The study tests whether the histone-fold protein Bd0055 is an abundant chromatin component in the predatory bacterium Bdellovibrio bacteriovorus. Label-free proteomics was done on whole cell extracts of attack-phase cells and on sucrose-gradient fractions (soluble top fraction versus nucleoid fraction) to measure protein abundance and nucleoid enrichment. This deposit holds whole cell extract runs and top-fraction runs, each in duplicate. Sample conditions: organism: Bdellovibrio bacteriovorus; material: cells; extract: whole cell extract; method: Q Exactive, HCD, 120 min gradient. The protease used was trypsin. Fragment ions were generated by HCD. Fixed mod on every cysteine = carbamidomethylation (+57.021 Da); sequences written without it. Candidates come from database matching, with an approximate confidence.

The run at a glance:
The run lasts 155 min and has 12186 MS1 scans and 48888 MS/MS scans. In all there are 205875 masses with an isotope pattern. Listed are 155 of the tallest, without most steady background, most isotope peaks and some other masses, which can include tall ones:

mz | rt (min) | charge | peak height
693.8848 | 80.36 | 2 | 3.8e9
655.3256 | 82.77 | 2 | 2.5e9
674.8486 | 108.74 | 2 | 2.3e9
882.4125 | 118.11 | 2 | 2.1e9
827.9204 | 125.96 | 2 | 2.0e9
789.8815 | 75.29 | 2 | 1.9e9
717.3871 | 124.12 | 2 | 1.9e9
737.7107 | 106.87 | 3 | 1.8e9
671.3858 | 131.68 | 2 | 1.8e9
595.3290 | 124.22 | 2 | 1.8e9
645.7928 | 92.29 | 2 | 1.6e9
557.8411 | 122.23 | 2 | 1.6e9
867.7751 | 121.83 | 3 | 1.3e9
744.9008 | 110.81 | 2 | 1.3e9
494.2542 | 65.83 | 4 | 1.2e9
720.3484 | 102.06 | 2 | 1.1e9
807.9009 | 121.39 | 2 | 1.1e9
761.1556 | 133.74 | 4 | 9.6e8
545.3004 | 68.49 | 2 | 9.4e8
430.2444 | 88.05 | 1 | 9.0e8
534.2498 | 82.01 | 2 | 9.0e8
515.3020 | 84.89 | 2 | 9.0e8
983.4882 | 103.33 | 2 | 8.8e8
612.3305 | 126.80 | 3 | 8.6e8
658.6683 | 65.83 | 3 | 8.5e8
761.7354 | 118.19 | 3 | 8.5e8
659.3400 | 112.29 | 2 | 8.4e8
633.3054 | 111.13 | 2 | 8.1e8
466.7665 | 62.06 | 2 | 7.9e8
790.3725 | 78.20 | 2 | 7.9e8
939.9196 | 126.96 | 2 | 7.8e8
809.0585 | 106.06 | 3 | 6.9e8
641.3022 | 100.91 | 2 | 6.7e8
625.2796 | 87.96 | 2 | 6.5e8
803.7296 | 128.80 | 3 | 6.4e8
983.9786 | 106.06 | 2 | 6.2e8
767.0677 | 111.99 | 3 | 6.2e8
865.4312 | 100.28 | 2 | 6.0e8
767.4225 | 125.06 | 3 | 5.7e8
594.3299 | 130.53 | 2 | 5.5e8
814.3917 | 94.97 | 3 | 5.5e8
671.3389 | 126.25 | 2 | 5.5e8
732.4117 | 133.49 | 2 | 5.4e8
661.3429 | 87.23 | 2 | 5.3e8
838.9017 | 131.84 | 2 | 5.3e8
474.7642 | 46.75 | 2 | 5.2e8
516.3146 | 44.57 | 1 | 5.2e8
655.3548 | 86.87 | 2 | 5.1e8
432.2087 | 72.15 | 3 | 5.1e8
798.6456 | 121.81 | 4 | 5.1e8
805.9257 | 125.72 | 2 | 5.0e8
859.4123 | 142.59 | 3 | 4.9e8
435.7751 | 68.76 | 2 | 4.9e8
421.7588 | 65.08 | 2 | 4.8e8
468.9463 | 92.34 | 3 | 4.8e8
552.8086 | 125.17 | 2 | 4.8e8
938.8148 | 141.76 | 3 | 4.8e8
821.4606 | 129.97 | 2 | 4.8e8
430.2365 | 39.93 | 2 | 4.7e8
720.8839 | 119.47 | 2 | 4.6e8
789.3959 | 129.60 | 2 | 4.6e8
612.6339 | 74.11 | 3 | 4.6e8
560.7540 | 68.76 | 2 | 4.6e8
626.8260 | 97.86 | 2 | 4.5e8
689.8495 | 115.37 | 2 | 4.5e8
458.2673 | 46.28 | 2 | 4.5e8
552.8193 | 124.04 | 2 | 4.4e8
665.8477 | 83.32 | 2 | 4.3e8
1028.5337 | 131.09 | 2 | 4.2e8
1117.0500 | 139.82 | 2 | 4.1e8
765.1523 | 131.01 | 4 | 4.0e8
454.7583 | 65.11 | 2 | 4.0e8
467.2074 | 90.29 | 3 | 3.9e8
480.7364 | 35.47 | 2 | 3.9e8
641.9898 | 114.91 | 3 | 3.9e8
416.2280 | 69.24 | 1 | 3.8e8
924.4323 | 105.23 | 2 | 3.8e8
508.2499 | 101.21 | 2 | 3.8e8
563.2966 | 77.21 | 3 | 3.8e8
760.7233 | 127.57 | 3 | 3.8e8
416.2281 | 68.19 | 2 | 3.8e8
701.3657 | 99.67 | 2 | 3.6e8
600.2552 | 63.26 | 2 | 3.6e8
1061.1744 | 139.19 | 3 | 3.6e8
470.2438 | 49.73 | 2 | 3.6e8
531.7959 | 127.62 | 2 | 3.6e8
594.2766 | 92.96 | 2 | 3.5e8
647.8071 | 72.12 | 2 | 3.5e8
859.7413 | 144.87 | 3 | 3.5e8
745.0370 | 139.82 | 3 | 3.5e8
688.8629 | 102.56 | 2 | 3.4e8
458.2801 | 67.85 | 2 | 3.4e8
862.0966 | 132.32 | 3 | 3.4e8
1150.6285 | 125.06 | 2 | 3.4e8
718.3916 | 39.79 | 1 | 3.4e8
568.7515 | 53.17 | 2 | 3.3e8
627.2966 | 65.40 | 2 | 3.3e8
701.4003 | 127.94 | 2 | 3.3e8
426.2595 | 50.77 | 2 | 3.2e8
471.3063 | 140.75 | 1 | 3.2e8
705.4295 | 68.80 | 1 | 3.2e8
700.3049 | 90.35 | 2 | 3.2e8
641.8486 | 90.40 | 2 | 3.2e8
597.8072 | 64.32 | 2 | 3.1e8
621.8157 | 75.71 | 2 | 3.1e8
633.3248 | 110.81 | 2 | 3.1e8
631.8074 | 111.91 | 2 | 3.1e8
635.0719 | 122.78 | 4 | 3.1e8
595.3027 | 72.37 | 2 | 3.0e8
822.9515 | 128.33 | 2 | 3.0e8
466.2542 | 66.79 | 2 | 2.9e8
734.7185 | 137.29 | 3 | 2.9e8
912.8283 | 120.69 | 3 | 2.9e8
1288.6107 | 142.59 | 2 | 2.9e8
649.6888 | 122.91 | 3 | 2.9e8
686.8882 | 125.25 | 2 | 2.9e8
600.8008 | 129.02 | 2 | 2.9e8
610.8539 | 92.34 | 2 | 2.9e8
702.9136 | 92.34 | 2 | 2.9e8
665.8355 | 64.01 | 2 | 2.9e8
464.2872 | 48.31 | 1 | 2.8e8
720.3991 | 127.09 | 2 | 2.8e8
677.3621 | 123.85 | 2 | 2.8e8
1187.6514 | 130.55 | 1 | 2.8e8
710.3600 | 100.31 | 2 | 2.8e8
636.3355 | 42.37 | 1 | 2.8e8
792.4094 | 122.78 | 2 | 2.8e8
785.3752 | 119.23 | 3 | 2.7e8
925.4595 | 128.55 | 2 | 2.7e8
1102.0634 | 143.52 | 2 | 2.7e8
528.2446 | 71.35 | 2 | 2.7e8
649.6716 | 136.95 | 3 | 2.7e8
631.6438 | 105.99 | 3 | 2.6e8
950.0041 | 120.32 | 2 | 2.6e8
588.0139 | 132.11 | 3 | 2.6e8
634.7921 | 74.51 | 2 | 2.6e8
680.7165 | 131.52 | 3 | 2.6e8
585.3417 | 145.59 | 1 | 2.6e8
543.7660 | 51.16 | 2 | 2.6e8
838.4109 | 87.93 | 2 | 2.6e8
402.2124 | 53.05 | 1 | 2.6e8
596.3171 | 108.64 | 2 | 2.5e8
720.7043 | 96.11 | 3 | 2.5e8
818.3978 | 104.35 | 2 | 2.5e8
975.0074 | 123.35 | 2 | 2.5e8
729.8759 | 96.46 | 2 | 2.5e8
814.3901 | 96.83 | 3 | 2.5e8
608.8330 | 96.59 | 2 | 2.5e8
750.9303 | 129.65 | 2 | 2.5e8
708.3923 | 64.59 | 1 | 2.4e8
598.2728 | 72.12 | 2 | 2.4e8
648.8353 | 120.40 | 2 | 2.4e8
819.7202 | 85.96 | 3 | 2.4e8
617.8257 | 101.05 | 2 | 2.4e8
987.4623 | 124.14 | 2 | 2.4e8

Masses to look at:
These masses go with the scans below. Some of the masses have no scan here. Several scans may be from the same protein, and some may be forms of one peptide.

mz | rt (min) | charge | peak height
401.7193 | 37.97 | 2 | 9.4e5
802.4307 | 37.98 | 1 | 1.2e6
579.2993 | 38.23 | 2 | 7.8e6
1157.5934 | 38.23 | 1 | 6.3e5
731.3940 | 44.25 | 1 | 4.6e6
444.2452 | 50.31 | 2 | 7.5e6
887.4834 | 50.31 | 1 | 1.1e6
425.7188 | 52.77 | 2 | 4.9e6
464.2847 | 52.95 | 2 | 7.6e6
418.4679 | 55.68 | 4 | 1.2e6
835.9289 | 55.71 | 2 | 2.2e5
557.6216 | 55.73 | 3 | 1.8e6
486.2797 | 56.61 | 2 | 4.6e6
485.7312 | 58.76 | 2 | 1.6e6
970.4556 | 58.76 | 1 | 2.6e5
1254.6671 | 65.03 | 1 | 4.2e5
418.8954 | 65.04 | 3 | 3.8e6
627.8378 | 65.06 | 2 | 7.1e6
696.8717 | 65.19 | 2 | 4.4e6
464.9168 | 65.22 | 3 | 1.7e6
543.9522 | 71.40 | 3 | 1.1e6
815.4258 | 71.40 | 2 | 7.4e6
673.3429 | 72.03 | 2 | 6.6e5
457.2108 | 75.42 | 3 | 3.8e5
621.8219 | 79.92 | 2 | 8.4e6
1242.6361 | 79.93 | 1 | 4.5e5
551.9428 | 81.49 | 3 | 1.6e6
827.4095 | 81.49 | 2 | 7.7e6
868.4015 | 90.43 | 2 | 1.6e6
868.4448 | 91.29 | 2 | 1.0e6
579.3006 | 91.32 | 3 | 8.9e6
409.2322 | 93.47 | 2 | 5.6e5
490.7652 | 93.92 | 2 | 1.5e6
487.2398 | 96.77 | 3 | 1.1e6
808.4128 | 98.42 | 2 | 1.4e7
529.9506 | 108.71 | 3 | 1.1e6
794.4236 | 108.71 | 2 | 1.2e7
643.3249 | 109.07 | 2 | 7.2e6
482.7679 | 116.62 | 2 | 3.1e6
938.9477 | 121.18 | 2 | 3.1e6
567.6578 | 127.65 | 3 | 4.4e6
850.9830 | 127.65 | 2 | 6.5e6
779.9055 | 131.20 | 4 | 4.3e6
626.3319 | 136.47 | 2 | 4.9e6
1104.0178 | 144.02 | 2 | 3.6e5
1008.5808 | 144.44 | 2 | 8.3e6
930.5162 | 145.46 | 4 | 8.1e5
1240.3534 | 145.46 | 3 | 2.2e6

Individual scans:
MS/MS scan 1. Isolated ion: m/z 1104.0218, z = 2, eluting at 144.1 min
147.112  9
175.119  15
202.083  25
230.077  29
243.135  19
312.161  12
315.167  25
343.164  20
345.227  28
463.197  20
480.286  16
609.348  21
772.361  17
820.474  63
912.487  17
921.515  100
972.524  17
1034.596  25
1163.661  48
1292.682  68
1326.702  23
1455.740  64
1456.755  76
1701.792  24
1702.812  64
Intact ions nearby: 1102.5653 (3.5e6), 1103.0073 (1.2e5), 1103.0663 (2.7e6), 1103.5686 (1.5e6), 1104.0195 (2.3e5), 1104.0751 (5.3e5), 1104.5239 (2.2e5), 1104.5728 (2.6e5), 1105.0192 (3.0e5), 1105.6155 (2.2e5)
Peptide call: DGGLYDMYEEITGGYVVGLR
How sure: firm, 99%
Source protein: Porin domain-containing protein (Bd3157, Q6MIJ8)
Labelled peaks: 175.119: y1 | 202.083: a3 | 230.077: b3 | 243.135: int EI | 315.167: a4 | 343.164: b4 | 345.227: y3 | 820.474: y8 | 921.515: y9 | 1034.596: y10 | 1163.661: y11 | 1292.682: y12 | 1455.740: y13 | 1456.755: y13 M+1 | 1701.792: y15

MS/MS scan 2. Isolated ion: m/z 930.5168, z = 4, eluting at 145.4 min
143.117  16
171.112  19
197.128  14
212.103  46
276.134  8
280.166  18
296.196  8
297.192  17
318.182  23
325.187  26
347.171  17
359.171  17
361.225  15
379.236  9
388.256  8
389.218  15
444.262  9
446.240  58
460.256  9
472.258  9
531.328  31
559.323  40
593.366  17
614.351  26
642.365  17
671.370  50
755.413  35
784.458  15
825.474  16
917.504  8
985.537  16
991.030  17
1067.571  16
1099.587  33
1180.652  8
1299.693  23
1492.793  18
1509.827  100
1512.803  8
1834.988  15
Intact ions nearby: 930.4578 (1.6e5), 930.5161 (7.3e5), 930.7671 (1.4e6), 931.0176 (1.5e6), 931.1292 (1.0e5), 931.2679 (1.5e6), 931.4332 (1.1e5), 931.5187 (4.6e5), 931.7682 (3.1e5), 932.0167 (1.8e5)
Peptide call: AVFAGIPVVTLTVDGQGIFPNIPLSINSNLGPELQK
How sure: good, 90%
Source protein: TIGR03545 family protein (Bd2946, Q6MJ40)
Labelled peaks: 143.117: a2 | 171.112: b2 | 197.128: int PV | 212.103: int PN | 276.134: int FAG | 296.196: int PVV | 318.182: b3 | 325.187: int PNI | 359.171: int FPN | 361.225: a4 | 388.256: y3 | 389.218: b4 | 446.240: b5 | 472.258: int IFPN | 531.328: a6 | 559.323: b6 | 614.351: y5 | 671.370: y6 | 755.413: y14^2 | 784.458: y7 | 917.504: y17^2 | 985.537: y9 | 991.030: y18^2 | 1067.571: y20-NH3^2 | 1099.587: y10 | 1299.693: y12 | 1492.793: y14-NH3 | 1509.827: y14

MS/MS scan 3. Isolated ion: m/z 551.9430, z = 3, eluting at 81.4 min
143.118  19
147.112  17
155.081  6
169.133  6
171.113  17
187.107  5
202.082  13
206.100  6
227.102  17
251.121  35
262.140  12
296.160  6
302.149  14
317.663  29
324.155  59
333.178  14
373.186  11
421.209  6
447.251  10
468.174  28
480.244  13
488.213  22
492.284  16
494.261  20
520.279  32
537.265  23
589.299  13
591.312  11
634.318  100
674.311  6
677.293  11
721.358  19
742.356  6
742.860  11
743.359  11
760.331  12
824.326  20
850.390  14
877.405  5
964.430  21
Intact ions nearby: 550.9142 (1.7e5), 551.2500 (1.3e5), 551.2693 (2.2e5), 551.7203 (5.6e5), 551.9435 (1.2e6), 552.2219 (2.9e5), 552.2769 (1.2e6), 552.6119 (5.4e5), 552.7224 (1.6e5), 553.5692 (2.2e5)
Peptide call: VAPPEPVSNEPGFADK
How sure: firm, 99%
Source protein: TIGR03545 family protein (Bd2946, Q6MJ40)
Labelled peaks: 143.118: a2 | 147.112: y1 | 155.081: int PG | 171.113: b2 | 187.107: int VS | 202.082: int SN | 227.102: int PE | 262.140: y2 | 302.149: int PGF | 317.663: y6^2 | 324.155: int PPE | 333.178: y3 | 373.186: int PGFA | 421.209: int PPEP | 480.244: y4 | 488.213: int PGFAD | 494.261: b5 | 520.279: int PPEPV | 537.265: y5 | 591.312: b6 | 634.318: y6 | 742.356: y14^2 | 877.405: y8 | 964.430: y9

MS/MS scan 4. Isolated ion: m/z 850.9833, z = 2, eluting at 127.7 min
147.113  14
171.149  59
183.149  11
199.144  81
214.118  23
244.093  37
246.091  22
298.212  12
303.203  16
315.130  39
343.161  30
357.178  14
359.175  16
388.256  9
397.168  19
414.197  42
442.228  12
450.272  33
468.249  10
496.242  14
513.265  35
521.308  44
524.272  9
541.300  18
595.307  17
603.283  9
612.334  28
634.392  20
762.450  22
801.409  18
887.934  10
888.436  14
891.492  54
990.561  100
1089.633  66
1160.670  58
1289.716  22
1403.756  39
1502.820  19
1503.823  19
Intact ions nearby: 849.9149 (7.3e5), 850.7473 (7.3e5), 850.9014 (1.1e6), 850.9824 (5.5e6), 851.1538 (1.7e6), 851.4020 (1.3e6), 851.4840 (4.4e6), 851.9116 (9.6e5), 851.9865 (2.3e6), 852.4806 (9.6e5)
Peptide call: VVVNEAVVEQIAFGVK
How sure: firm, 99%
Source protein: TIGR03545 family protein (Bd2946, Q6MJ40)
Labelled peaks: 147.113: y1 | 171.149: a2 | 199.144: b2 | 214.118: int VN | 244.093: int NE | 298.212: b3 | 303.203: y3 | 315.130: int NEA | 343.161: int VNE | 357.178: int VEQ | 414.197: int VNEA | 442.228: int VVNE | 450.272: y4 | 521.308: y5 | 524.272: b5-NH3 | 541.300: b5 | 595.307: b6-NH3 | 612.334: b6 | 634.392: y6 | 762.450: y7 | 891.492: y8 | 990.561: y9 | 1089.633: y10 | 1160.670: y11 | 1289.716: y12 | 1403.756: y13 | 1502.820: y14 | 1503.823: y14 M+1

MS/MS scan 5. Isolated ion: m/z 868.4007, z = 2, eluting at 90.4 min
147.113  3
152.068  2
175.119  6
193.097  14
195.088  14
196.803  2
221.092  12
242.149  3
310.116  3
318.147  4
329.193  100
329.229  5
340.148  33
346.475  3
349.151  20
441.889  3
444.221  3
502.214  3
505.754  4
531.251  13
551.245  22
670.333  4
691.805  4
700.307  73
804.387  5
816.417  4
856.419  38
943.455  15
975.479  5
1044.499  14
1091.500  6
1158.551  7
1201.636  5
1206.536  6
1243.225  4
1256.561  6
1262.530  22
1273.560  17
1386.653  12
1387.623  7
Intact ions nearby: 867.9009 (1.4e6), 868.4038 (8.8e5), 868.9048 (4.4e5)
Peptide call: GYQLDNTSPLDSDPGR isolated at M+1
How sure: firm, 99%
Source protein: Uncharacterized protein (Bd3877, Q6MGP7)
Labelled peaks: 175.119: y1 | 193.097: a2 | 221.092: b2 | 242.149: int QL | 329.193: y3 | 349.151: b3 | 444.221: y4 | 531.251: y5 | 856.419: y8 | 943.455: y9 | 1044.499: y10 | 1158.551: y11 | 1273.560: y12 | 1386.653: y13

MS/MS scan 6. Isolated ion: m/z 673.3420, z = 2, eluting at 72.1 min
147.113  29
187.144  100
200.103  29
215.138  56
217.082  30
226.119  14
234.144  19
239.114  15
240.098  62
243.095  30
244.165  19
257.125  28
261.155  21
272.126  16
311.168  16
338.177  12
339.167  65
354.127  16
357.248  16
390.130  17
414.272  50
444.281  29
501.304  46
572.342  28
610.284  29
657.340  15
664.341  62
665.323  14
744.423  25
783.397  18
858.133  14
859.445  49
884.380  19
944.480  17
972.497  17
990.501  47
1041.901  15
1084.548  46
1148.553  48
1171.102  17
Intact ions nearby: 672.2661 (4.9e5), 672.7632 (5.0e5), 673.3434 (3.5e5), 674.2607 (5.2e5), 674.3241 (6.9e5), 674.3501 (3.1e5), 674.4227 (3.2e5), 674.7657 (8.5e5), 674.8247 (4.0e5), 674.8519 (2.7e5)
Peptide call: QQVMDATAGPLSK
How sure: firm, 99%
Source protein: Uncharacterized protein (Bd3877, Q6MGP7)
Labelled peaks: 147.113: y1 | 226.119: int AGP | 234.144: y2 | 239.114: b2-H2O | 240.098: b2-NH3 | 257.125: b2 | 338.177: b3-H2O | 339.167: b3-NH3 | 444.281: y4 | 501.304: y5 | 572.342: y6 | 664.341: p-H2O^2 | 744.423: y8 | 859.445: y9 | 884.380: b9-H2O | 972.497: y10-H2O | 990.501: y10

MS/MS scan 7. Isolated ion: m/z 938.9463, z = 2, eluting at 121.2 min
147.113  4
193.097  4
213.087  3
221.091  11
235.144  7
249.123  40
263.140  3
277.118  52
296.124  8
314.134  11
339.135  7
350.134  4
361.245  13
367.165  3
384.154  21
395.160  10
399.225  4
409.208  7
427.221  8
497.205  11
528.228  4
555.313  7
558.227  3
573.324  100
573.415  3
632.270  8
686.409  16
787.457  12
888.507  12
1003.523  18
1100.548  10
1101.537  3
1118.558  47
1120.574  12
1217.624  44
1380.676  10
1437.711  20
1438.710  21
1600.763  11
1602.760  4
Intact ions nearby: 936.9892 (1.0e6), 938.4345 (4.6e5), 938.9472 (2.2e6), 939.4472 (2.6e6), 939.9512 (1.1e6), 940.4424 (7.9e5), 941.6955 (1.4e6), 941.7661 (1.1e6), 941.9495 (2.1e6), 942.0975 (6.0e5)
Peptide call: FEYGYVDDTTLPDTIK
How sure: firm, 99%
Source protein: Porin domain-containing protein (Bd3157, Q6MIJ8)
Labelled peaks: 147.113: y1 | 193.097: int YG-CO | 213.087: int PD | 221.091: int YG | 235.144: int YV-CO | 249.123: a2 | 263.140: int YV | 277.118: b2 | 296.124: int PDT-H2O | 314.134: int PDT | 350.134: int EYG | 361.245: y3 | 384.154: int YGY | 427.221: int TLPD | 497.205: b4 | 555.313: y5-H2O | 573.324: y5 | 686.409: y6 | 787.457: y7 | 888.507: y8 | 1003.523: y9 | 1100.548: y10-H2O | 1101.537: y10-NH3 | 1118.558: y10 | 1217.624: y11 | 1437.711: y13 | 1438.710: y13 M+1 | 1600.763: y14

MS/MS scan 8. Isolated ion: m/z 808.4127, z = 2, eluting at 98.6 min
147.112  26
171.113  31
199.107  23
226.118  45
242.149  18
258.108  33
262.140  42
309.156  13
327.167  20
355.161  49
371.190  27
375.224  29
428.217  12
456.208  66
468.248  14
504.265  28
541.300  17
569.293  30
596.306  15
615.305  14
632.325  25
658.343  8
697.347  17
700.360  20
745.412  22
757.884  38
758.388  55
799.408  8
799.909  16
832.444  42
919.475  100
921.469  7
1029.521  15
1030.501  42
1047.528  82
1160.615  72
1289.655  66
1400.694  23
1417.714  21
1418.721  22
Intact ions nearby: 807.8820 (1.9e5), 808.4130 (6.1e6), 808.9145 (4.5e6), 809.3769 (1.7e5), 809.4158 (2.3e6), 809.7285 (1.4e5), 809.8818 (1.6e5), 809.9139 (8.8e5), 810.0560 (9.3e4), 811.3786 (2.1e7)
Peptide call: TPQELQSSLQELDK
How sure: firm, 99%
Source protein: TIGR03545 family protein (Bd2946, Q6MJ40)
Labelled peaks: 147.112: y1 | 171.113: a2 | 199.107: b2 | 226.118: int PQ | 242.149: int LQ | 258.108: int QE | 262.140: y2 | 309.156: b3-H2O | 327.167: b3 | 355.161: int PQE | 371.190: int QEL | 375.224: y3 | 456.208: b4 | 468.248: int PQEL | 504.265: y4 | 541.300: a5 | 569.293: b5 | 596.306: int PQELQ | 615.305: y5-NH3 | 632.325: y5 | 697.347: b6 | 700.360: y12-H2O^2 | 745.412: y6 | 757.884: y13^2 | 758.388: y13^2 M+1 | 799.408: p-H2O^2 | 799.909: p-NH3^2 | 832.444: y7 | 919.475: y8 | 1029.521: y9-H2O | 1030.501: y9-NH3 | 1047.528: y9 | 1160.615: y10 | 1289.655: y11 | 1400.694: y12-NH3 | 1417.714: y12 | 1418.721: y12 M+1

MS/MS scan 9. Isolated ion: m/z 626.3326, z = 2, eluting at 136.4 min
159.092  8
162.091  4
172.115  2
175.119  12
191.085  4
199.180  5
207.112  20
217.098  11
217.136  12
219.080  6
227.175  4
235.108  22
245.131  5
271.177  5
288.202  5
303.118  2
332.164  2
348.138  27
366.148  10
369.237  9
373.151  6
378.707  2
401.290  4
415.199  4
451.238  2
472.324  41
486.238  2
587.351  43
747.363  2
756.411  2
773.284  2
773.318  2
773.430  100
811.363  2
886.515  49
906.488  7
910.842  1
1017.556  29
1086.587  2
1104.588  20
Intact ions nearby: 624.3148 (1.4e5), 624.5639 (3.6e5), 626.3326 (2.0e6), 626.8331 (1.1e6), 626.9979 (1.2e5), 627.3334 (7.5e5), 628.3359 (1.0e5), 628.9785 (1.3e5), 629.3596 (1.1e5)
Peptide call: FSMLWDALLR
How sure: firm, 99%
Source protein: TIGR03545 family protein (Bd2946, Q6MJ40)
Labelled peaks: 159.092: immonium W | 175.119: y1 | 191.085: int SM-CO | 199.180: int LL-CO | 207.112: a2 | 217.098: b2-H2O | 217.136: int ML-CO | 219.080: int SM | 227.175: int LL | 235.108: b2 | 245.131: int ML | 271.177: y2-NH3 | 288.202: y2 | 332.164: int SML | 348.138: b3-H2O | 366.148: b3 | 373.151: int WDA | 378.707: y6-NH3^2 | 401.290: y3 | 415.199: int LWD | 472.324: y4 | 486.238: int LWDA | 587.351: y5 | 756.411: y6-NH3 | 773.430: y6 | 886.515: y7 | 1017.556: y8 | 1104.588: y9

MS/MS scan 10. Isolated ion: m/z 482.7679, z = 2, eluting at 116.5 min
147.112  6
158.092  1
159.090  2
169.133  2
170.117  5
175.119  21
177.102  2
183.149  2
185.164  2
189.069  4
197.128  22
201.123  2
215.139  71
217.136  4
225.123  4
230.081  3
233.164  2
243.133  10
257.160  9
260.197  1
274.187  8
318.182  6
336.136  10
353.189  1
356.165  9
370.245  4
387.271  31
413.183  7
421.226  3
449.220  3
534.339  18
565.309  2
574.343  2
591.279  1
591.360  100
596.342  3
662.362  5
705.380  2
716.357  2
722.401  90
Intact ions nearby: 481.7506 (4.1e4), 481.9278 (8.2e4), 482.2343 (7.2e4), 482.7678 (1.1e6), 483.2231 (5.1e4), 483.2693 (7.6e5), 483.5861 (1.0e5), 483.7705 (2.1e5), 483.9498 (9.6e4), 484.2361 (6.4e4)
Peptide call: EIMGFLVR
How sure: firm, 99%
Source protein: TIGR03545 family protein (Bd2946, Q6MJ40)
Labelled peaks: 158.092: y1-NH3 | 175.119: y1 | 189.069: int MG | 215.139: a2 | 225.123: b2-H2O | 243.133: b2 | 257.160: y2-NH3 | 274.187: y2 | 318.182: int GFL | 336.136: int MGF | 353.189: y6-NH3^2 | 356.165: b3-H2O | 370.245: y3-NH3 | 387.271: y3 | 413.183: b4-H2O | 449.220: int IMGF | 534.339: y4 | 591.360: y5 | 705.380: y6-NH3 | 722.401: y6

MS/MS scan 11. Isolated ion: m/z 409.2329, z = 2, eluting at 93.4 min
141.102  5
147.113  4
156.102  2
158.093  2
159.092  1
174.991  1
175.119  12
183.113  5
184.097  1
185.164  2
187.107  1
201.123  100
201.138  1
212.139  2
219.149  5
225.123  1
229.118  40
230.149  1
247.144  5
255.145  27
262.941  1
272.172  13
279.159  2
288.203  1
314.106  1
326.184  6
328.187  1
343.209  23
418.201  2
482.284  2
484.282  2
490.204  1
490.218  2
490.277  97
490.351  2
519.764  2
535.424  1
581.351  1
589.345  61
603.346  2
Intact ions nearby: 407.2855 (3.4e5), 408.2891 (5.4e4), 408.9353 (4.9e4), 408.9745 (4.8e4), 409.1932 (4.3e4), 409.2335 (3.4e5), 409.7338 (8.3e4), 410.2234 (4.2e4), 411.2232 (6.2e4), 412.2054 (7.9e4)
Peptide call: DLVFAPR
How sure: firm, 99%
Source protein: Porin domain-containing protein (Bd3157, Q6MIJ8)
Labelled peaks: 158.093: y1-NH3 | 175.119: y1 | 201.123: a2 | 219.149: int VF-CO | 229.118: b2 | 247.144: int VF | 255.145: y2-NH3 | 272.172: y2 | 326.184: y3-NH3 | 328.187: b3 | 343.209: y3 | 490.277: y4 | 589.345: y5

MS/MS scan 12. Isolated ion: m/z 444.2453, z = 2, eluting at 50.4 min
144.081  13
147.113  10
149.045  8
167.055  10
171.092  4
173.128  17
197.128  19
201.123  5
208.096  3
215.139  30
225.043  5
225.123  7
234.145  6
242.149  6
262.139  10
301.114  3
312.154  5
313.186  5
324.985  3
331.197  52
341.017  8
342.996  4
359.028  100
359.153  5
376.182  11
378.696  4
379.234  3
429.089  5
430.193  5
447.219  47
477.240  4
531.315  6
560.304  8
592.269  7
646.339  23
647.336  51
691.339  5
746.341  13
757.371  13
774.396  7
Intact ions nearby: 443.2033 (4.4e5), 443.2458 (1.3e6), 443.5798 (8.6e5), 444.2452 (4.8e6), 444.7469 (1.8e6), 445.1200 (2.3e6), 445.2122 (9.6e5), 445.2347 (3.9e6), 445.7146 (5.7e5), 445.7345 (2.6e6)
Peptide call: LQDSLPSK
How sure: firm, 99%
Source protein: TIGR03545 family protein (Bd2946, Q6MJ40)
Labelled peaks: 147.113: y1 | 225.123: b2-NH3 | 234.145: y2 | 242.149: b2 | 313.186: y3-H2O | 331.197: y3 | 378.696: y7-H2O^2 | 531.315: y5 | 646.339: y6 | 757.371: y7-NH3 | 774.396: y7
Further peaks fit a co-eluting peptide: EISIANDK/2 at m/z 445.23, with 262.139: y2 | 376.182: y3 | 447.219: y4 | 560.304: y5 | 647.336: y6

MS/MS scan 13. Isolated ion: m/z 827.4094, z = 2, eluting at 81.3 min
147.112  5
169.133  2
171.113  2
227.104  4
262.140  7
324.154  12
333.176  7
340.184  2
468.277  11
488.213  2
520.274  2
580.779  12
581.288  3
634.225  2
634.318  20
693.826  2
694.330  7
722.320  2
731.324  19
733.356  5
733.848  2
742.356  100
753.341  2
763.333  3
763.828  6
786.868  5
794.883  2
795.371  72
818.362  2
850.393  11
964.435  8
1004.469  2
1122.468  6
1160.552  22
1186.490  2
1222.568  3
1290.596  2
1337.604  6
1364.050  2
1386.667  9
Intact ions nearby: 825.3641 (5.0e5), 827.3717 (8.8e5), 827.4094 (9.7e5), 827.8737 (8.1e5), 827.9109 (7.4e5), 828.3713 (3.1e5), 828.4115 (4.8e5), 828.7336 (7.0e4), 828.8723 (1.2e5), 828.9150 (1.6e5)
The same neutral mass as scan 3, in a different charge state and at about the same time. Shared peaks include scan 3's b2, y1, y2, y3, y6, y9 and y14^2.
Peptide call: VAPPEPVSNEPGFADK
How sure: firm, 98%
Source protein: TIGR03545 family protein (Bd2946, Q6MJ40)
Labelled peaks: 147.112: y1 | 171.113: b2 | 227.104: int PE | 262.140: y2 | 324.154: int PPE | 333.176: y3 | 488.213: int PGFAD | 520.274: int PPEPV | 580.779: y11^2 | 634.318: y6 | 693.826: y13^2 | 733.356: y14-H2O^2 | 733.848: y14-NH3^2 | 742.356: y14^2 | 964.435: y9 | 1160.552: y11 | 1386.667: y13

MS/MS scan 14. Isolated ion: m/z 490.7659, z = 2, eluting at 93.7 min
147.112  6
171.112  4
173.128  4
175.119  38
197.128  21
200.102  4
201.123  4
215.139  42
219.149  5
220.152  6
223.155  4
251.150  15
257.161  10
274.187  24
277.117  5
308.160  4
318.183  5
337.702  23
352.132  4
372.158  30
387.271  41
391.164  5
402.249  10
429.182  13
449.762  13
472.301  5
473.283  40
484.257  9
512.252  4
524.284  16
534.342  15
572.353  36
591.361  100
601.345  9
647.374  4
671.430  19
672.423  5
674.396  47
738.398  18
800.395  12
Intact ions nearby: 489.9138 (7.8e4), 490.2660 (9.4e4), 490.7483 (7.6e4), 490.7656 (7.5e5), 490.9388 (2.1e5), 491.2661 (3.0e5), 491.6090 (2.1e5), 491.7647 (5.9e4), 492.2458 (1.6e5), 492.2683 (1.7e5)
Against scan 10, this peptide measures about 16.00 Da heavier. Shared peaks include that scan's y1, y2, y3, y4 and y5. Shifted by that mass: scan 10's y6 to 738.398.
Peptide call: EIM(+15.99)GFLVR
How sure: firm, 99%
Source protein: TIGR03545 family protein (Bd2946, Q6MJ40)
Labelled peaks: 175.119: y1 | 215.139: a2 | 257.161: y2-NH3 | 274.187: y2 | 318.183: int GFL | 352.132: int M(+15.99)GF | 372.158: b3-H2O | 387.271: y3 | 429.182: b4-H2O | 534.342: y4 | 591.361: y5 | 674.396: y6-CH4SO | 738.398: y6

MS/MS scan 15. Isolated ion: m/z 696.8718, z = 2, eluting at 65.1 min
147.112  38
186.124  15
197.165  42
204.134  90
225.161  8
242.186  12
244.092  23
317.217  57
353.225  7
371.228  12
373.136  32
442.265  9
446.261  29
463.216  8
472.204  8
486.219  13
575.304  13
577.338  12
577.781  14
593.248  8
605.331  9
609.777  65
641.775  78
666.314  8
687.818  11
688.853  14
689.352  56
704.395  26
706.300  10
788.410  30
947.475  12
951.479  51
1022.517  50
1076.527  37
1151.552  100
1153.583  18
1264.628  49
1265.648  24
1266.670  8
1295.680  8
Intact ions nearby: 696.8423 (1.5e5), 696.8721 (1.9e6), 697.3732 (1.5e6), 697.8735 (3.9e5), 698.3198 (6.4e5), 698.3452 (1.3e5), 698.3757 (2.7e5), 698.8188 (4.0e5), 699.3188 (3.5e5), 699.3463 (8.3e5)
Peptide call: KIEAYVNEEIGK
How sure: firm, 99%
Source protein: TIGR03545 family protein (Bd2946, Q6MJ40)
Labelled peaks: 147.112: y1 | 186.124: y2-H2O | 204.134: y2 | 225.161: b2-NH3 | 242.186: b2 | 244.092: int NE | 317.217: y3 | 353.225: b3-H2O | 371.228: b3 | 373.136: int NEE | 442.265: b4 | 446.261: y4 | 463.216: int EAYV | 472.204: int VNEE | 486.219: int NEEI | 575.304: y5 | 577.338: a5 | 605.331: b5 | 689.352: y6 | 704.395: b6 | 788.410: y7 | 947.475: b8 | 951.479: y8 | 1022.517: y9 | 1076.527: b9 | 1151.552: y10 | 1264.628: y11

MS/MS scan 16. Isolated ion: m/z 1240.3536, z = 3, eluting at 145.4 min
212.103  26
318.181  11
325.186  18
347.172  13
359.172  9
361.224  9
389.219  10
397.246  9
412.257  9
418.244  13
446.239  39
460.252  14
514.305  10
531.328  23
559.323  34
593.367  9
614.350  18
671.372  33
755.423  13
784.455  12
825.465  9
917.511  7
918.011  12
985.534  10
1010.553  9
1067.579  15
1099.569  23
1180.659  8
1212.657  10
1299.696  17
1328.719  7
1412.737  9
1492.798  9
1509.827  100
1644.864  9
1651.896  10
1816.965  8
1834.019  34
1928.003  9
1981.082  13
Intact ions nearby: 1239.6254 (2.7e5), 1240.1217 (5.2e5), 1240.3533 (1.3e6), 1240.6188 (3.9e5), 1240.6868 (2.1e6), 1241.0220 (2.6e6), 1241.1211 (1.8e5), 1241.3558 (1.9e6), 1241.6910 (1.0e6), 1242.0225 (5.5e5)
The same neutral mass as scan 2, in a different charge state and at about the same time. Recurring here: that scan's y6, y7, y9, y10, y12, y14, y14^2 and y17^2.
Peptide call: AVFAGIPVVTLTVDGQGIFPNIPLSINSNLGPELQK
How sure: good, 90%
Source protein: TIGR03545 family protein (Bd2946, Q6MJ40)
Labelled peaks: 212.103: int PN | 318.181: b3 | 325.186: int PNI | 359.172: int FPN | 361.224: a4 | 389.219: b4 | 397.246: int PVVT | 418.244: a5 | 446.239: b5 | 531.328: a6 | 559.323: b6 | 614.350: y5 | 671.372: y6 | 755.423: y14^2 | 784.455: y7 | 917.511: y17^2 | 918.011: y17^2 M+1 | 985.534: y9 | 1067.579: y20-NH3^2 | 1099.569: y10 | 1212.657: y11 | 1299.696: y12 | 1492.798: y14-NH3 | 1509.827: y14 | 1816.965: y17-NH3 | 1834.019: y17 | 1981.082: y18

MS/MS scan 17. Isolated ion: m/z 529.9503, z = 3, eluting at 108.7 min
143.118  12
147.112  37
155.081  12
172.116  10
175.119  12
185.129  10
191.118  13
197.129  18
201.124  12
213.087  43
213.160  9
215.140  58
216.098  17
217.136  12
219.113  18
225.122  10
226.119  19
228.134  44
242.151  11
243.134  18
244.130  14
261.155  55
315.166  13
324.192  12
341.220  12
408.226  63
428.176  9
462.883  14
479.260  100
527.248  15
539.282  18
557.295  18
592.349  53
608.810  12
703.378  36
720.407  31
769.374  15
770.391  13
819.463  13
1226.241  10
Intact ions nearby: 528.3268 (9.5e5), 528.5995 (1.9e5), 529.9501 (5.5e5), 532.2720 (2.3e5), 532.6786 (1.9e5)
Peptide call: ELVQSPDVQIAFNK
How sure: firm, 99%
Source protein: TIGR03545 family protein (Bd2946, Q6MJ40)
Labelled peaks: 147.112: y1 | 185.129: int IA | 191.118: int AF-CO | 213.087: int PD | 213.160: int LV | 215.140: a2 | 216.098: int QS | 219.113: int AF | 225.122: b2-H2O | 228.134: int VQ | 242.151: int QI | 243.134: b2 | 244.130: y2-NH3 | 261.155: y2 | 315.166: int VQS | 324.192: b3-H2O | 341.220: int LVQ | 408.226: y3 | 428.176: int QSPD | 479.260: y4 | 539.282: b5-H2O | 557.295: b5 | 592.349: y5 | 703.378: y6-NH3 | 720.407: y6 | 769.374: b7 | 819.463: y7

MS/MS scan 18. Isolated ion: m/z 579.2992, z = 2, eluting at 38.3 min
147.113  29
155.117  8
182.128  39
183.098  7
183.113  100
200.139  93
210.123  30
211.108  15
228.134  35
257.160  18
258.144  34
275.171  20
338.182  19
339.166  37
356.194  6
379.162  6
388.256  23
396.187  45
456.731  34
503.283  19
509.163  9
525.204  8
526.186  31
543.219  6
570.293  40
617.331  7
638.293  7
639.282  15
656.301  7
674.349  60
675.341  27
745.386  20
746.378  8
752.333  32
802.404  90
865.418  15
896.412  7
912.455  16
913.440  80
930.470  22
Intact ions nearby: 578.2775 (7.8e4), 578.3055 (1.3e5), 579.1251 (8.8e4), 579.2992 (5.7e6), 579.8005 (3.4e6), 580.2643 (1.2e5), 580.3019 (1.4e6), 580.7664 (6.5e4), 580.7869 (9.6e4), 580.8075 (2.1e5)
Peptide call: QVQGAGNDLQK
How sure: firm, 99%
Source protein: TIGR03545 family protein (Bd2946, Q6MJ40)
Labelled peaks: 147.113: y1 | 200.139: a2 | 210.123: b2-H2O | 211.108: b2-NH3 | 228.134: b2 | 257.160: y2-H2O | 258.144: y2-NH3 | 275.171: y2 | 338.182: b3-H2O | 339.166: b3-NH3 | 356.194: b3 | 388.256: y3 | 396.187: b4-NH3 | 456.731: y9-H2O^2 | 503.283: y4 | 570.293: p-H2O^2 | 617.331: y5 | 638.293: b7-NH3 | 674.349: y6 | 745.386: y7 | 752.333: b8-H2O | 802.404: y8 | 865.418: b9-H2O | 912.455: y9-H2O | 913.440: y9-NH3 | 930.470: y9

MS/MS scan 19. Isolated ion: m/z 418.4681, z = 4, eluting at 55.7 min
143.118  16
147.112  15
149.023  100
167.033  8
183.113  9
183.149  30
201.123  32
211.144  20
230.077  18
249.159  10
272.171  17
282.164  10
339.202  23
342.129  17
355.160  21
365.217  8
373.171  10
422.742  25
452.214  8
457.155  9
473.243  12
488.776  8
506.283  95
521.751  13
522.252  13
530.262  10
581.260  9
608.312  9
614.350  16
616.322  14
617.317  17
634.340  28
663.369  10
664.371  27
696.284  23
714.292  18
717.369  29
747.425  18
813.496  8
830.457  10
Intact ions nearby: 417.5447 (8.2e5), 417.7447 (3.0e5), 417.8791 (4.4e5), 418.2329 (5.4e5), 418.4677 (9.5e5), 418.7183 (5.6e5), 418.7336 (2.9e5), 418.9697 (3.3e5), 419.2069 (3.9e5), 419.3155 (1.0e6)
Peptide call: EKDPEDIPLQPHPR
How sure: firm, 99%
Source protein: TIGR03545 family protein (Bd2946, Q6MJ40)
Labelled peaks: 272.171: y2 | 282.164: y7^3 | 339.202: int PLQ | 342.129: int DPE | 355.160: b3-H2O | 373.171: b3 | 422.742: y7^2 | 452.214: b4-H2O | 457.155: int DPED | 506.283: y4 | 581.260: b5-H2O | 617.317: y5-NH3 | 634.340: y5 | 696.284: b6-H2O | 714.292: b6 | 747.425: y6

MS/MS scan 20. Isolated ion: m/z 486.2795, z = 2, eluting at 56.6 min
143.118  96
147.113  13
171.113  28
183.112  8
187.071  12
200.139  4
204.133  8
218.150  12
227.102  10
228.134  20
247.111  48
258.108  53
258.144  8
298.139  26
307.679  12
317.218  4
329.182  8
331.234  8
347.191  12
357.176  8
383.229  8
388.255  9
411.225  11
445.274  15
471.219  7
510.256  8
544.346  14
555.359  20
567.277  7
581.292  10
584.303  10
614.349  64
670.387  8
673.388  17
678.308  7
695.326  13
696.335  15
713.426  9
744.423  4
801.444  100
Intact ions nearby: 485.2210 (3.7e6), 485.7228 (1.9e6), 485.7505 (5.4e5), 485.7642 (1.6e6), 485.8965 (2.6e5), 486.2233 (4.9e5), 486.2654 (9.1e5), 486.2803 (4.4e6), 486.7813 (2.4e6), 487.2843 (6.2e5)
Peptide call: AVGAEVNIAK
How sure: firm, 99%
Source protein: TIGR03545 family protein (Bd2946, Q6MJ40)
Labelled peaks: 143.118: a2 | 147.113: y1 | 171.113: b2 | 200.139: a3 | 218.150: y2 | 228.134: b3 | 331.234: y3 | 445.274: y4 | 544.346: y5 | 673.388: y6 | 744.423: y7 | 801.444: y8
Further peaks fit a co-eluting peptide: AGEVPEAIGK/2 at m/z 485.76, with 204.133: y2 | 258.108: b3 | 317.218: y3 | 357.176: b4 | 388.255: y4 | 614.349: y6

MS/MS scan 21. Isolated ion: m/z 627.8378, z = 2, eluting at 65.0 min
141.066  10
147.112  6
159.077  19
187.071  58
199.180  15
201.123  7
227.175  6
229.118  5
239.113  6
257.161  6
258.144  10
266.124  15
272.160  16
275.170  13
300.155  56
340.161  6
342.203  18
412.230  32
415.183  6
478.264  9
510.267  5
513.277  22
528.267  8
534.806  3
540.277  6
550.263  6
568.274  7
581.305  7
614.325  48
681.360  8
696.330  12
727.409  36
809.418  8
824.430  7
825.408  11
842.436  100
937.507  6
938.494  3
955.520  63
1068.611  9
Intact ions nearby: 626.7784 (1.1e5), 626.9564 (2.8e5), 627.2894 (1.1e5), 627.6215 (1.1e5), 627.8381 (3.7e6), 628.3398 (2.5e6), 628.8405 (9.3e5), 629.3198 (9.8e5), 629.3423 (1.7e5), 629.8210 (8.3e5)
Peptide call: GEILDITTHQK
How sure: firm, 99%
Source protein: TIGR03545 family protein (Bd2946, Q6MJ40)
Labelled peaks: 147.112: y1 | 159.077: a2 | 187.071: b2 | 199.180: int IL-CO | 201.123: int LD-CO | 227.175: int IL | 229.118: int LD | 239.113: int TH | 257.161: y2-H2O | 258.144: y2-NH3 | 266.124: int HQ | 272.160: a3 | 275.170: y2 | 300.155: b3 | 340.161: int TTH | 342.203: int ILD | 412.230: y3 | 478.264: y8^2 | 513.277: y4 | 528.267: b5 | 534.806: y9^2 | 614.325: y5 | 727.409: y6 | 824.430: y7-H2O | 825.408: y7-NH3 | 842.436: y7 | 937.507: y8-H2O | 938.494: y8-NH3 | 955.520: y8 | 1068.611: y9

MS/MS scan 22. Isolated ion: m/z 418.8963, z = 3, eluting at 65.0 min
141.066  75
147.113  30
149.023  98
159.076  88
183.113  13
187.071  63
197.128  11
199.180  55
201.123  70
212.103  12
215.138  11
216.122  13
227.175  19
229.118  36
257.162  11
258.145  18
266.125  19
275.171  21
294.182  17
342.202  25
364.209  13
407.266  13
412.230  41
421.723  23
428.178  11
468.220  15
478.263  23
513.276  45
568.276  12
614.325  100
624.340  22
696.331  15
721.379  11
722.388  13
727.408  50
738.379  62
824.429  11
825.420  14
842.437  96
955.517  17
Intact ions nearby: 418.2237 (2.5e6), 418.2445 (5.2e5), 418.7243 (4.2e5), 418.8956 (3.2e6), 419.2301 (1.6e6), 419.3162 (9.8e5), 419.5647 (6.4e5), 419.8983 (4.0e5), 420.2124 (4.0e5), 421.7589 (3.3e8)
The same neutral mass as scan 21, at another charge and at about the same time. The peaks in common include scan 21's y2, y3, y4, y5, y6, y7, y8 and y8^2.
Peptide call: GEILDITTHQK
How sure: firm, 99%
Source protein: TIGR03545 family protein (Bd2946, Q6MJ40)
Labelled peaks: 147.113: y1 | 159.076: a2 | 187.071: b2 | 197.128: int IT-H2O | 199.180: int IL-CO | 201.123: int LD-CO | 215.138: int IT | 227.175: int IL | 229.118: int LD | 257.162: y2-H2O | 258.145: y2-NH3 | 266.125: int HQ | 275.171: y2 | 342.202: int ILD | 364.209: y6^2 | 412.230: y3 | 421.723: y7^2 | 468.220: int TTHQ | 478.263: y8^2 | 513.276: y4 | 614.325: y5 | 727.408: y6 | 824.429: y7-H2O | 842.437: y7 | 955.517: y8

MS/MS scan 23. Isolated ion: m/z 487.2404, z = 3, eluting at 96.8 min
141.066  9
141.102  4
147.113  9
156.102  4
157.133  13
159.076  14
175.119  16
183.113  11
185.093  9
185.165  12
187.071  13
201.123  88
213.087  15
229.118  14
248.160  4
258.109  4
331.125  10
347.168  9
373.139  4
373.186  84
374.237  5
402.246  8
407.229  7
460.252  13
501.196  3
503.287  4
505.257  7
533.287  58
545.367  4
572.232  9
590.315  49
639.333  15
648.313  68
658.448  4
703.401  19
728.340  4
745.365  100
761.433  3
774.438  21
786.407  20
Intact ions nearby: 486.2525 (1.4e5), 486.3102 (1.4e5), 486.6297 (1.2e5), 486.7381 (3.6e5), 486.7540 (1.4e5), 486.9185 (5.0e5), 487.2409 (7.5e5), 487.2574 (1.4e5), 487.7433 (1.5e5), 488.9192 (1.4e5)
Peptide call: none found
Part of the spectrum fits: AADDAAGLAISENLK/3 at m/z 486.92, with 147.113: y1 | 258.109: b3 | 374.237: y3 | 572.232: b7 | 590.315: y5 | 703.401: y6 | 774.438: y7

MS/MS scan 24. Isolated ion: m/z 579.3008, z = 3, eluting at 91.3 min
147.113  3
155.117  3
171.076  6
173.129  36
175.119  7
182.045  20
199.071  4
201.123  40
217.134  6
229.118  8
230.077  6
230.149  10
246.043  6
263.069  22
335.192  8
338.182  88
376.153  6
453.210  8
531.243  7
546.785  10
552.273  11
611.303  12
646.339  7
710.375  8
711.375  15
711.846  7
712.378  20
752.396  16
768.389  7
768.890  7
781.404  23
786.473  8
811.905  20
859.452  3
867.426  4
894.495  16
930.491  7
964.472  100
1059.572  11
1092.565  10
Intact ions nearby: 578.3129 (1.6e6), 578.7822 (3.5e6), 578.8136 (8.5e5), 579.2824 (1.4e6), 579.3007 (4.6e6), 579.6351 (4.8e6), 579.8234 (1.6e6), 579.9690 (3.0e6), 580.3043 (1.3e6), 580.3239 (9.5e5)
Peptide call: LSLDNTKPDSIVDYR
How sure: firm, 99%
Source protein: TIGR03545 family protein (Bd2946, Q6MJ40)
Labelled peaks: 173.129: a2 | 175.119: y1 | 201.123: b2 | 229.118: int LD | 230.077: int DN | 230.149: int TK | 338.182: y2 | 453.210: y3 | 546.785: y9^2 | 552.273: y4 | 711.846: y12^2 | 752.396: y6 | 768.389: y13^2 | 768.890: y13^2 M+1 | 811.905: y14^2 | 867.426: y7 | 964.472: y8 | 1092.565: y9
Further peaks fit a co-eluting peptide: DM(+15.99)IAVFETSK/2 at m/z 578.78, with 147.113: y1 | 263.069: b2 | 335.192: y3 | 376.153: b3 | 611.303: y5 | 710.375: y6 | 781.404: y7 | 894.495: y8

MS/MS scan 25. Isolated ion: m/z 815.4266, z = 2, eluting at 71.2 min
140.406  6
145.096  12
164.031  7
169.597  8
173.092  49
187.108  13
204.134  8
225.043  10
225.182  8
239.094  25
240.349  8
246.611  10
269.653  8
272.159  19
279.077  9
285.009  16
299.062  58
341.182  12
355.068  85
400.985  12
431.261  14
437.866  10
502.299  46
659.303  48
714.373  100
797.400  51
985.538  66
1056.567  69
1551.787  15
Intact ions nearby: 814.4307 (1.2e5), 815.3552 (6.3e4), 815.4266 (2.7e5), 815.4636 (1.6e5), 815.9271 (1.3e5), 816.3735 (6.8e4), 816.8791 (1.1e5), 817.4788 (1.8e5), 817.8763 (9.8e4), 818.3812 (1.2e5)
Peptide call: TAVSSQAGLTPDAGNIK
How sure: good, 90%
Source protein: TIGR03545 family protein (Bd2946, Q6MJ40)
Labelled peaks: 145.096: a2 | 173.092: b2 | 187.108: int VS | 272.159: b3 | 341.182: b4-H2O | 431.261: y4 | 502.299: y5 | 714.373: y7 | 985.538: y10 | 1056.567: y11

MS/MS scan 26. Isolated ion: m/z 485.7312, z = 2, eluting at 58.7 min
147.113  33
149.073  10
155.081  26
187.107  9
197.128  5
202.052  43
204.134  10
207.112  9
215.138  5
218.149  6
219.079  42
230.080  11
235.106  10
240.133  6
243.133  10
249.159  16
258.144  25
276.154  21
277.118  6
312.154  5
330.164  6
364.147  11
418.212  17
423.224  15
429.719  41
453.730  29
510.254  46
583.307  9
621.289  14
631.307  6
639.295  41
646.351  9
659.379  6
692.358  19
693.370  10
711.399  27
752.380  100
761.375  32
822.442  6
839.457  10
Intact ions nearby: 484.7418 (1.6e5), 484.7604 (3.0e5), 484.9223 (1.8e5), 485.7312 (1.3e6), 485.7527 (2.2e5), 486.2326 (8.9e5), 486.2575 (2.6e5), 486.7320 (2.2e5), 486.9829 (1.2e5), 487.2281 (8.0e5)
Peptide call: AM(+15.99)LESFEK
How sure: firm, 99%
Source protein: TIGR03545 family protein (Bd2946, Q6MJ40)
Labelled peaks: 147.113: y1 | 155.081: b2-CH4SO | 207.112: int SF-CO | 215.138: int LE-CO | 219.079: b2 | 235.106: int SF | 243.133: int LE | 258.144: y2-H2O | 276.154: y2 | 277.118: int FE | 312.154: int LES-H2O | 330.164: int LES | 364.147: int ESF | 423.224: y3 | 453.730: p-CH4SO^2 | 510.254: y4 | 621.289: y5-H2O | 631.307: b6-CH4SO | 639.295: y5 | 752.380: y6

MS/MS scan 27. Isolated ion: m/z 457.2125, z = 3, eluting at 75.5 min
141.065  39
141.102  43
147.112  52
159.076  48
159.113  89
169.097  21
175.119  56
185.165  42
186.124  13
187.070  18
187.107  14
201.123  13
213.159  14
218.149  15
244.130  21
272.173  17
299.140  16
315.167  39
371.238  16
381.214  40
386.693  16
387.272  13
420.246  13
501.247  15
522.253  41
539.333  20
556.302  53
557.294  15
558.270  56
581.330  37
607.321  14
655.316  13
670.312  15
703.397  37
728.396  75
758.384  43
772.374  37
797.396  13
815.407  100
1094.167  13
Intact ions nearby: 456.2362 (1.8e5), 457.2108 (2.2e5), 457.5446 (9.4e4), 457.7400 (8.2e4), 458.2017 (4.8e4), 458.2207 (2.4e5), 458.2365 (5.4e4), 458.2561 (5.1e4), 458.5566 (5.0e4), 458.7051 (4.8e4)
Peptide call: YYN(+0.98)GVTDHFPR
How sure: tentative, 55%
Source protein: Uncharacterized protein (Bd3877, Q6MGP7), if the peptide is right
Labelled peaks: 175.119: y1 | 272.173: y2 | 299.140: a2 | 386.693: y6^2 | 522.253: y9^2 | 556.302: y4 | 772.374: y6

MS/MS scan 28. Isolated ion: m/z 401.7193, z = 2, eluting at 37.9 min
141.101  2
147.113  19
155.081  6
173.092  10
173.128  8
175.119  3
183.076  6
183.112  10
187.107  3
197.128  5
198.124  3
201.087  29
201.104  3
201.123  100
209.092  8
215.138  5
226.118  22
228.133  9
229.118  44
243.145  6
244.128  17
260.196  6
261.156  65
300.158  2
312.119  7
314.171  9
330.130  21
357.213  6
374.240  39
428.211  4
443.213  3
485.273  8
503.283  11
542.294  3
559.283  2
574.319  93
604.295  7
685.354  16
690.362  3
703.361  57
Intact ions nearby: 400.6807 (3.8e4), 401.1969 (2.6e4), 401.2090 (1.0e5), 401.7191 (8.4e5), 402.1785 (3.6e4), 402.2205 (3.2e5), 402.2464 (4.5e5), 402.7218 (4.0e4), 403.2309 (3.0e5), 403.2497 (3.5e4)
Peptide call: VEAEINK
How sure: firm, 99%
Source protein: TIGR03545 family protein (Bd2946, Q6MJ40)
Labelled peaks: 147.113: y1 | 173.092: int EA-CO | 183.076: int EA-H2O | 201.087: int EA | 201.123: a2 | 228.133: int IN | 229.118: b2 | 243.145: y2-H2O | 244.128: y2-NH3 | 261.156: y2 | 300.158: b3 | 312.119: int EAE-H2O | 314.171: int AEI | 330.130: int EAE | 357.213: y3-NH3 | 374.240: y3 | 428.211: int AEIN | 443.213: int EAEI | 485.273: y4-H2O | 503.283: y4 | 574.319: y5 | 685.354: y6-H2O | 703.361: y6

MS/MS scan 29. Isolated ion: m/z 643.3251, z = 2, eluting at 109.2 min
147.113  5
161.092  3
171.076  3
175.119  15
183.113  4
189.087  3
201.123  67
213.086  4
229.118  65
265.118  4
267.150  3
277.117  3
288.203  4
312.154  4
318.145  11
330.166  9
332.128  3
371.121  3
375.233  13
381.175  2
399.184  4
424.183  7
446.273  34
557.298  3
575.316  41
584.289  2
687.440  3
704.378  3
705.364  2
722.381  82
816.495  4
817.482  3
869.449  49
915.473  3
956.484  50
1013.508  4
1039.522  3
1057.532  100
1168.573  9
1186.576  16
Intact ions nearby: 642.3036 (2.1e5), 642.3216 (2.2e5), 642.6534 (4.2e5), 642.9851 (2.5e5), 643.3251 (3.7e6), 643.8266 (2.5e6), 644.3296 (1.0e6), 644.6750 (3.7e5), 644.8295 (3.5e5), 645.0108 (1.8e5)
Peptide call: VETSFFEASLR
How sure: firm, 99%
Source protein: TIGR03545 family protein (Bd2946, Q6MJ40)
Labelled peaks: 161.092: int TS-CO | 171.076: int TS-H2O | 175.119: y1 | 189.087: int TS | 201.123: a2 | 229.118: b2 | 277.117: int FE | 288.203: y2 | 312.154: b3-H2O | 330.166: b3 | 375.233: y3 | 399.184: b4-H2O | 446.273: y4 | 575.316: y5 | 704.378: y6-H2O | 722.381: y6 | 869.449: y7 | 956.484: y8 | 1039.522: y9-H2O | 1057.532: y9 | 1168.573: y10-H2O | 1186.576: y10

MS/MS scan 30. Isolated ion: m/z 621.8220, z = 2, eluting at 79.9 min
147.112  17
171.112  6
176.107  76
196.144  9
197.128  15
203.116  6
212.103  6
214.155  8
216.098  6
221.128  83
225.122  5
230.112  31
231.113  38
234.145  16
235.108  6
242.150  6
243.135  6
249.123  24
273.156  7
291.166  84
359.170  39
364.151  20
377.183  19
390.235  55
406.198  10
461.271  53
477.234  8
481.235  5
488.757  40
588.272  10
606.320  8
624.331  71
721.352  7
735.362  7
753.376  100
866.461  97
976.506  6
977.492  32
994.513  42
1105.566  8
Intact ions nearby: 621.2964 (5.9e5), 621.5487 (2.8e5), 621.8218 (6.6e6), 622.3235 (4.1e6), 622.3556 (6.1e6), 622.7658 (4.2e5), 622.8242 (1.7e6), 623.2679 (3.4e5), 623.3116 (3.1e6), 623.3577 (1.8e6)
Peptide call: FTQIEYAVGSK
How sure: firm, 99%
Source protein: TIGR03545 family protein (Bd2946, Q6MJ40)
Labelled peaks: 147.112: y1 | 171.112: int AV | 212.103: int TQ-H2O | 214.155: int QI-CO | 221.128: a2 | 225.122: int IE-H2O | 230.112: int TQ | 231.113: b2-H2O | 234.145: y2 | 235.108: int YA | 242.150: int QI | 243.135: int IE | 249.123: b2 | 273.156: y3-H2O | 291.166: y3 | 359.170: b3-H2O | 364.151: int EYA | 377.183: b3 | 390.235: y4 | 406.198: int IEY | 461.271: y5 | 477.234: int IEYA | 488.757: y9-H2O^2 | 606.320: y6-H2O | 624.331: y6 | 735.362: y7-H2O | 753.376: y7 | 866.461: y8 | 976.506: y9-H2O | 977.492: y9-NH3 | 994.513: y9

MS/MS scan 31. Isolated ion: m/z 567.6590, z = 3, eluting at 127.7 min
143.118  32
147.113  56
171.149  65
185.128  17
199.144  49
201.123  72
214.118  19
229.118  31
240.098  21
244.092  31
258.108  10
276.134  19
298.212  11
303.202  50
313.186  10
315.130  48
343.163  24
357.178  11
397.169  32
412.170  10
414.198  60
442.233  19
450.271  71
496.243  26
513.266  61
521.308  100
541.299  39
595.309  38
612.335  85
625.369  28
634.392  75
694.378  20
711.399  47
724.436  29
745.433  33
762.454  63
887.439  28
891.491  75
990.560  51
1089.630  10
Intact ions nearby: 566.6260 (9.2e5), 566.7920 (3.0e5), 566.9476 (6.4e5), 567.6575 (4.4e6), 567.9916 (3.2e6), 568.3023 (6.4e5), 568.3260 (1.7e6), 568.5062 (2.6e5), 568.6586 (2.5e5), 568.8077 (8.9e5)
Same neutral mass as scan 4, at another charge and at about the same time. Shared peaks include that scan's y3, y4, y5, y6, y7, y8, y9 and y10.
Peptide call: VVVNEAVVEQIAFGVK
How sure: firm, 99%
Source protein: TIGR03545 family protein (Bd2946, Q6MJ40)
Labelled peaks: 147.113: y1 | 171.149: a2 | 185.128: int IA | 199.144: b2 | 201.123: int VE-CO | 214.118: int VN | 229.118: int VE | 240.098: int EQ-H2O | 244.092: int NE | 258.108: int EQ | 276.134: int AFG | 298.212: b3 | 303.202: y3 | 313.186: int VVN | 315.130: int NEA | 343.163: int VNE | 357.178: int VEQ | 414.198: int VNEA | 442.233: int VVNE | 450.271: y4 | 521.308: y5 | 541.299: b5 | 595.309: b6-NH3 | 612.335: b6 | 634.392: y6 | 694.378: b7-NH3 | 711.399: b7 | 762.454: y7 | 891.491: y8 | 990.560: y9 | 1089.630: y10

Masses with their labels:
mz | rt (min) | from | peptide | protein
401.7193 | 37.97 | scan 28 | VEAEINK | TIGR03545 family protein (Q6MJ40)
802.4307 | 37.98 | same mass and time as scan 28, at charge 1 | VEAEINK | TIGR03545 family protein (Q6MJ40)
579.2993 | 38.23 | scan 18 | QVQGAGNDLQK | TIGR03545 family protein (Q6MJ40)
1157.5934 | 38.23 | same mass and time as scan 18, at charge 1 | QVQGAGNDLQK | TIGR03545 family protein (Q6MJ40)
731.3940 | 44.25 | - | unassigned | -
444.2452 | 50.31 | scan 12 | LQDSLPSK | TIGR03545 family protein (Q6MJ40)
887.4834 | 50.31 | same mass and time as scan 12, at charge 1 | LQDSLPSK | TIGR03545 family protein (Q6MJ40)
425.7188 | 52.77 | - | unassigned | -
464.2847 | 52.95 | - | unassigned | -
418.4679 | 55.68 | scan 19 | EKDPEDIPLQPHPR | TIGR03545 family protein (Q6MJ40)
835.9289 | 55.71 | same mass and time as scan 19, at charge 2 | EKDPEDIPLQPHPR | TIGR03545 family protein (Q6MJ40)
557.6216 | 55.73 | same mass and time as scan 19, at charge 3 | EKDPEDIPLQPHPR | TIGR03545 family protein (Q6MJ40)
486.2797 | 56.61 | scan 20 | AVGAEVNIAK | TIGR03545 family protein (Q6MJ40)
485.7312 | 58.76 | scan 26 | AM(+15.99)LESFEK | TIGR03545 family protein (Q6MJ40)
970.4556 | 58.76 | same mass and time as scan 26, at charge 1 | AM(+15.99)LESFEK | TIGR03545 family protein (Q6MJ40)
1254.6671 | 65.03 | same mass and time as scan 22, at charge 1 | GEILDITTHQK | TIGR03545 family protein (Q6MJ40)
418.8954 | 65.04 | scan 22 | GEILDITTHQK | TIGR03545 family protein (Q6MJ40)
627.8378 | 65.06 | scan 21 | GEILDITTHQK | TIGR03545 family protein (Q6MJ40)
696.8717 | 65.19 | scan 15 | KIEAYVNEEIGK | TIGR03545 family protein (Q6MJ40)
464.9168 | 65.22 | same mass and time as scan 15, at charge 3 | KIEAYVNEEIGK | TIGR03545 family protein (Q6MJ40)
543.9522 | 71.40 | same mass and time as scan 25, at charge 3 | TAVSSQAGLTPDAGNIK | TIGR03545 family protein (Q6MJ40)
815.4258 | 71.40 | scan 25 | TAVSSQAGLTPDAGNIK | TIGR03545 family protein (Q6MJ40)
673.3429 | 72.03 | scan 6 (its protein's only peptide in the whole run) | QQVMDATAGPLSK | Uncharacterized protein (Q6MGP7) (rests on one peptide)
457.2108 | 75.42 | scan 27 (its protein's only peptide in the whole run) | YYN(+0.98)GVTDHFPR (uncertain) | Uncharacterized protein (Q6MGP7), if the peptide is right (rests on one peptide)
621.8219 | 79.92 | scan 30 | FTQIEYAVGSK | TIGR03545 family protein (Q6MJ40)
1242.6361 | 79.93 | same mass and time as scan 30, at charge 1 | FTQIEYAVGSK | TIGR03545 family protein (Q6MJ40)
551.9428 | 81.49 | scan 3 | VAPPEPVSNEPGFADK | TIGR03545 family protein (Q6MJ40)
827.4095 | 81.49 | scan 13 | VAPPEPVSNEPGFADK | TIGR03545 family protein (Q6MJ40)
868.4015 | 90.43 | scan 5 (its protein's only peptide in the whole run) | GYQLDNTSPLDSDPGR isolated at M+1 | Uncharacterized protein (Q6MGP7) (rests on one peptide)
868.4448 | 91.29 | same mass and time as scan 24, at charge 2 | LSLDNTKPDSIVDYR | TIGR03545 family protein (Q6MJ40)
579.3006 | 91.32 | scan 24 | LSLDNTKPDSIVDYR | TIGR03545 family protein (Q6MJ40)
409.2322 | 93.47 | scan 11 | DLVFAPR | Porin domain-containing protein (Q6MIJ8)
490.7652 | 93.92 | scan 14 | EIM(+15.99)GFLVR | TIGR03545 family protein (Q6MJ40)
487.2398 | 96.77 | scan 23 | unassigned | -
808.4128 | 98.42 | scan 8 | TPQELQSSLQELDK | TIGR03545 family protein (Q6MJ40)
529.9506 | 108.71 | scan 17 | ELVQSPDVQIAFNK | TIGR03545 family protein (Q6MJ40)
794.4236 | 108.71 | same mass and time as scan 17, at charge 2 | ELVQSPDVQIAFNK | TIGR03545 family protein (Q6MJ40)
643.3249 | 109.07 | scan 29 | VETSFFEASLR | TIGR03545 family protein (Q6MJ40)
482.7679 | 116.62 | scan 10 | EIMGFLVR | TIGR03545 family protein (Q6MJ40)
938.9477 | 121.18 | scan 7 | FEYGYVDDTTLPDTIK | Porin domain-containing protein (Q6MIJ8)
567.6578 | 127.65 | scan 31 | VVVNEAVVEQIAFGVK | TIGR03545 family protein (Q6MJ40)
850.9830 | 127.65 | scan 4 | VVVNEAVVEQIAFGVK | TIGR03545 family protein (Q6MJ40)
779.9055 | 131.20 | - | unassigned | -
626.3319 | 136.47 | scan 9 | FSMLWDALLR | TIGR03545 family protein (Q6MJ40)
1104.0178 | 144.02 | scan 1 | DGGLYDMYEEITGGYVVGLR | Porin domain-containing protein (Q6MIJ8)
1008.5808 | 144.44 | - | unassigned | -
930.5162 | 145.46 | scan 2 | AVFAGIPVVTLTVDGQGIFPNIPLSINSNLGPELQK | TIGR03545 family protein (Q6MJ40)
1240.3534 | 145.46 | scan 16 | AVFAGIPVVTLTVDGQGIFPNIPLSINSNLGPELQK | TIGR03545 family protein (Q6MJ40)

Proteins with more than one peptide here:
- Scans 1, 7 and 11: 3 peptides of Porin domain-containing protein (Bd3157, Q6MIJ8). These scans cover residues 19-25, 219-234 and 327-346 of its 355 residues.
- Scans 2, 3, 4, 8, 9, 10, 12, 13, 14, 15, 16, 17, 18, 19, 20, 21, 22, 24, 25, 26, 28, 29, 30 and 31: 19 peptides of TIGR03545 family protein (Bd2946, Q6MJ40). These scans cover residues 56-76, 100-109, 112-127, 134-149, 186-201, 240-253, 264-274, 347-360, 382-409, 427-449, 461-474, 499-509, 519-554, 570-581 and 586-592 of its 651 residues.
- Scans 5 and 6: 2 peptides of Uncharacterized protein (Bd3877, Q6MGP7). These scans cover residues 269-281 and 516-531 of its 847 residues. Scan 27 may belong here too.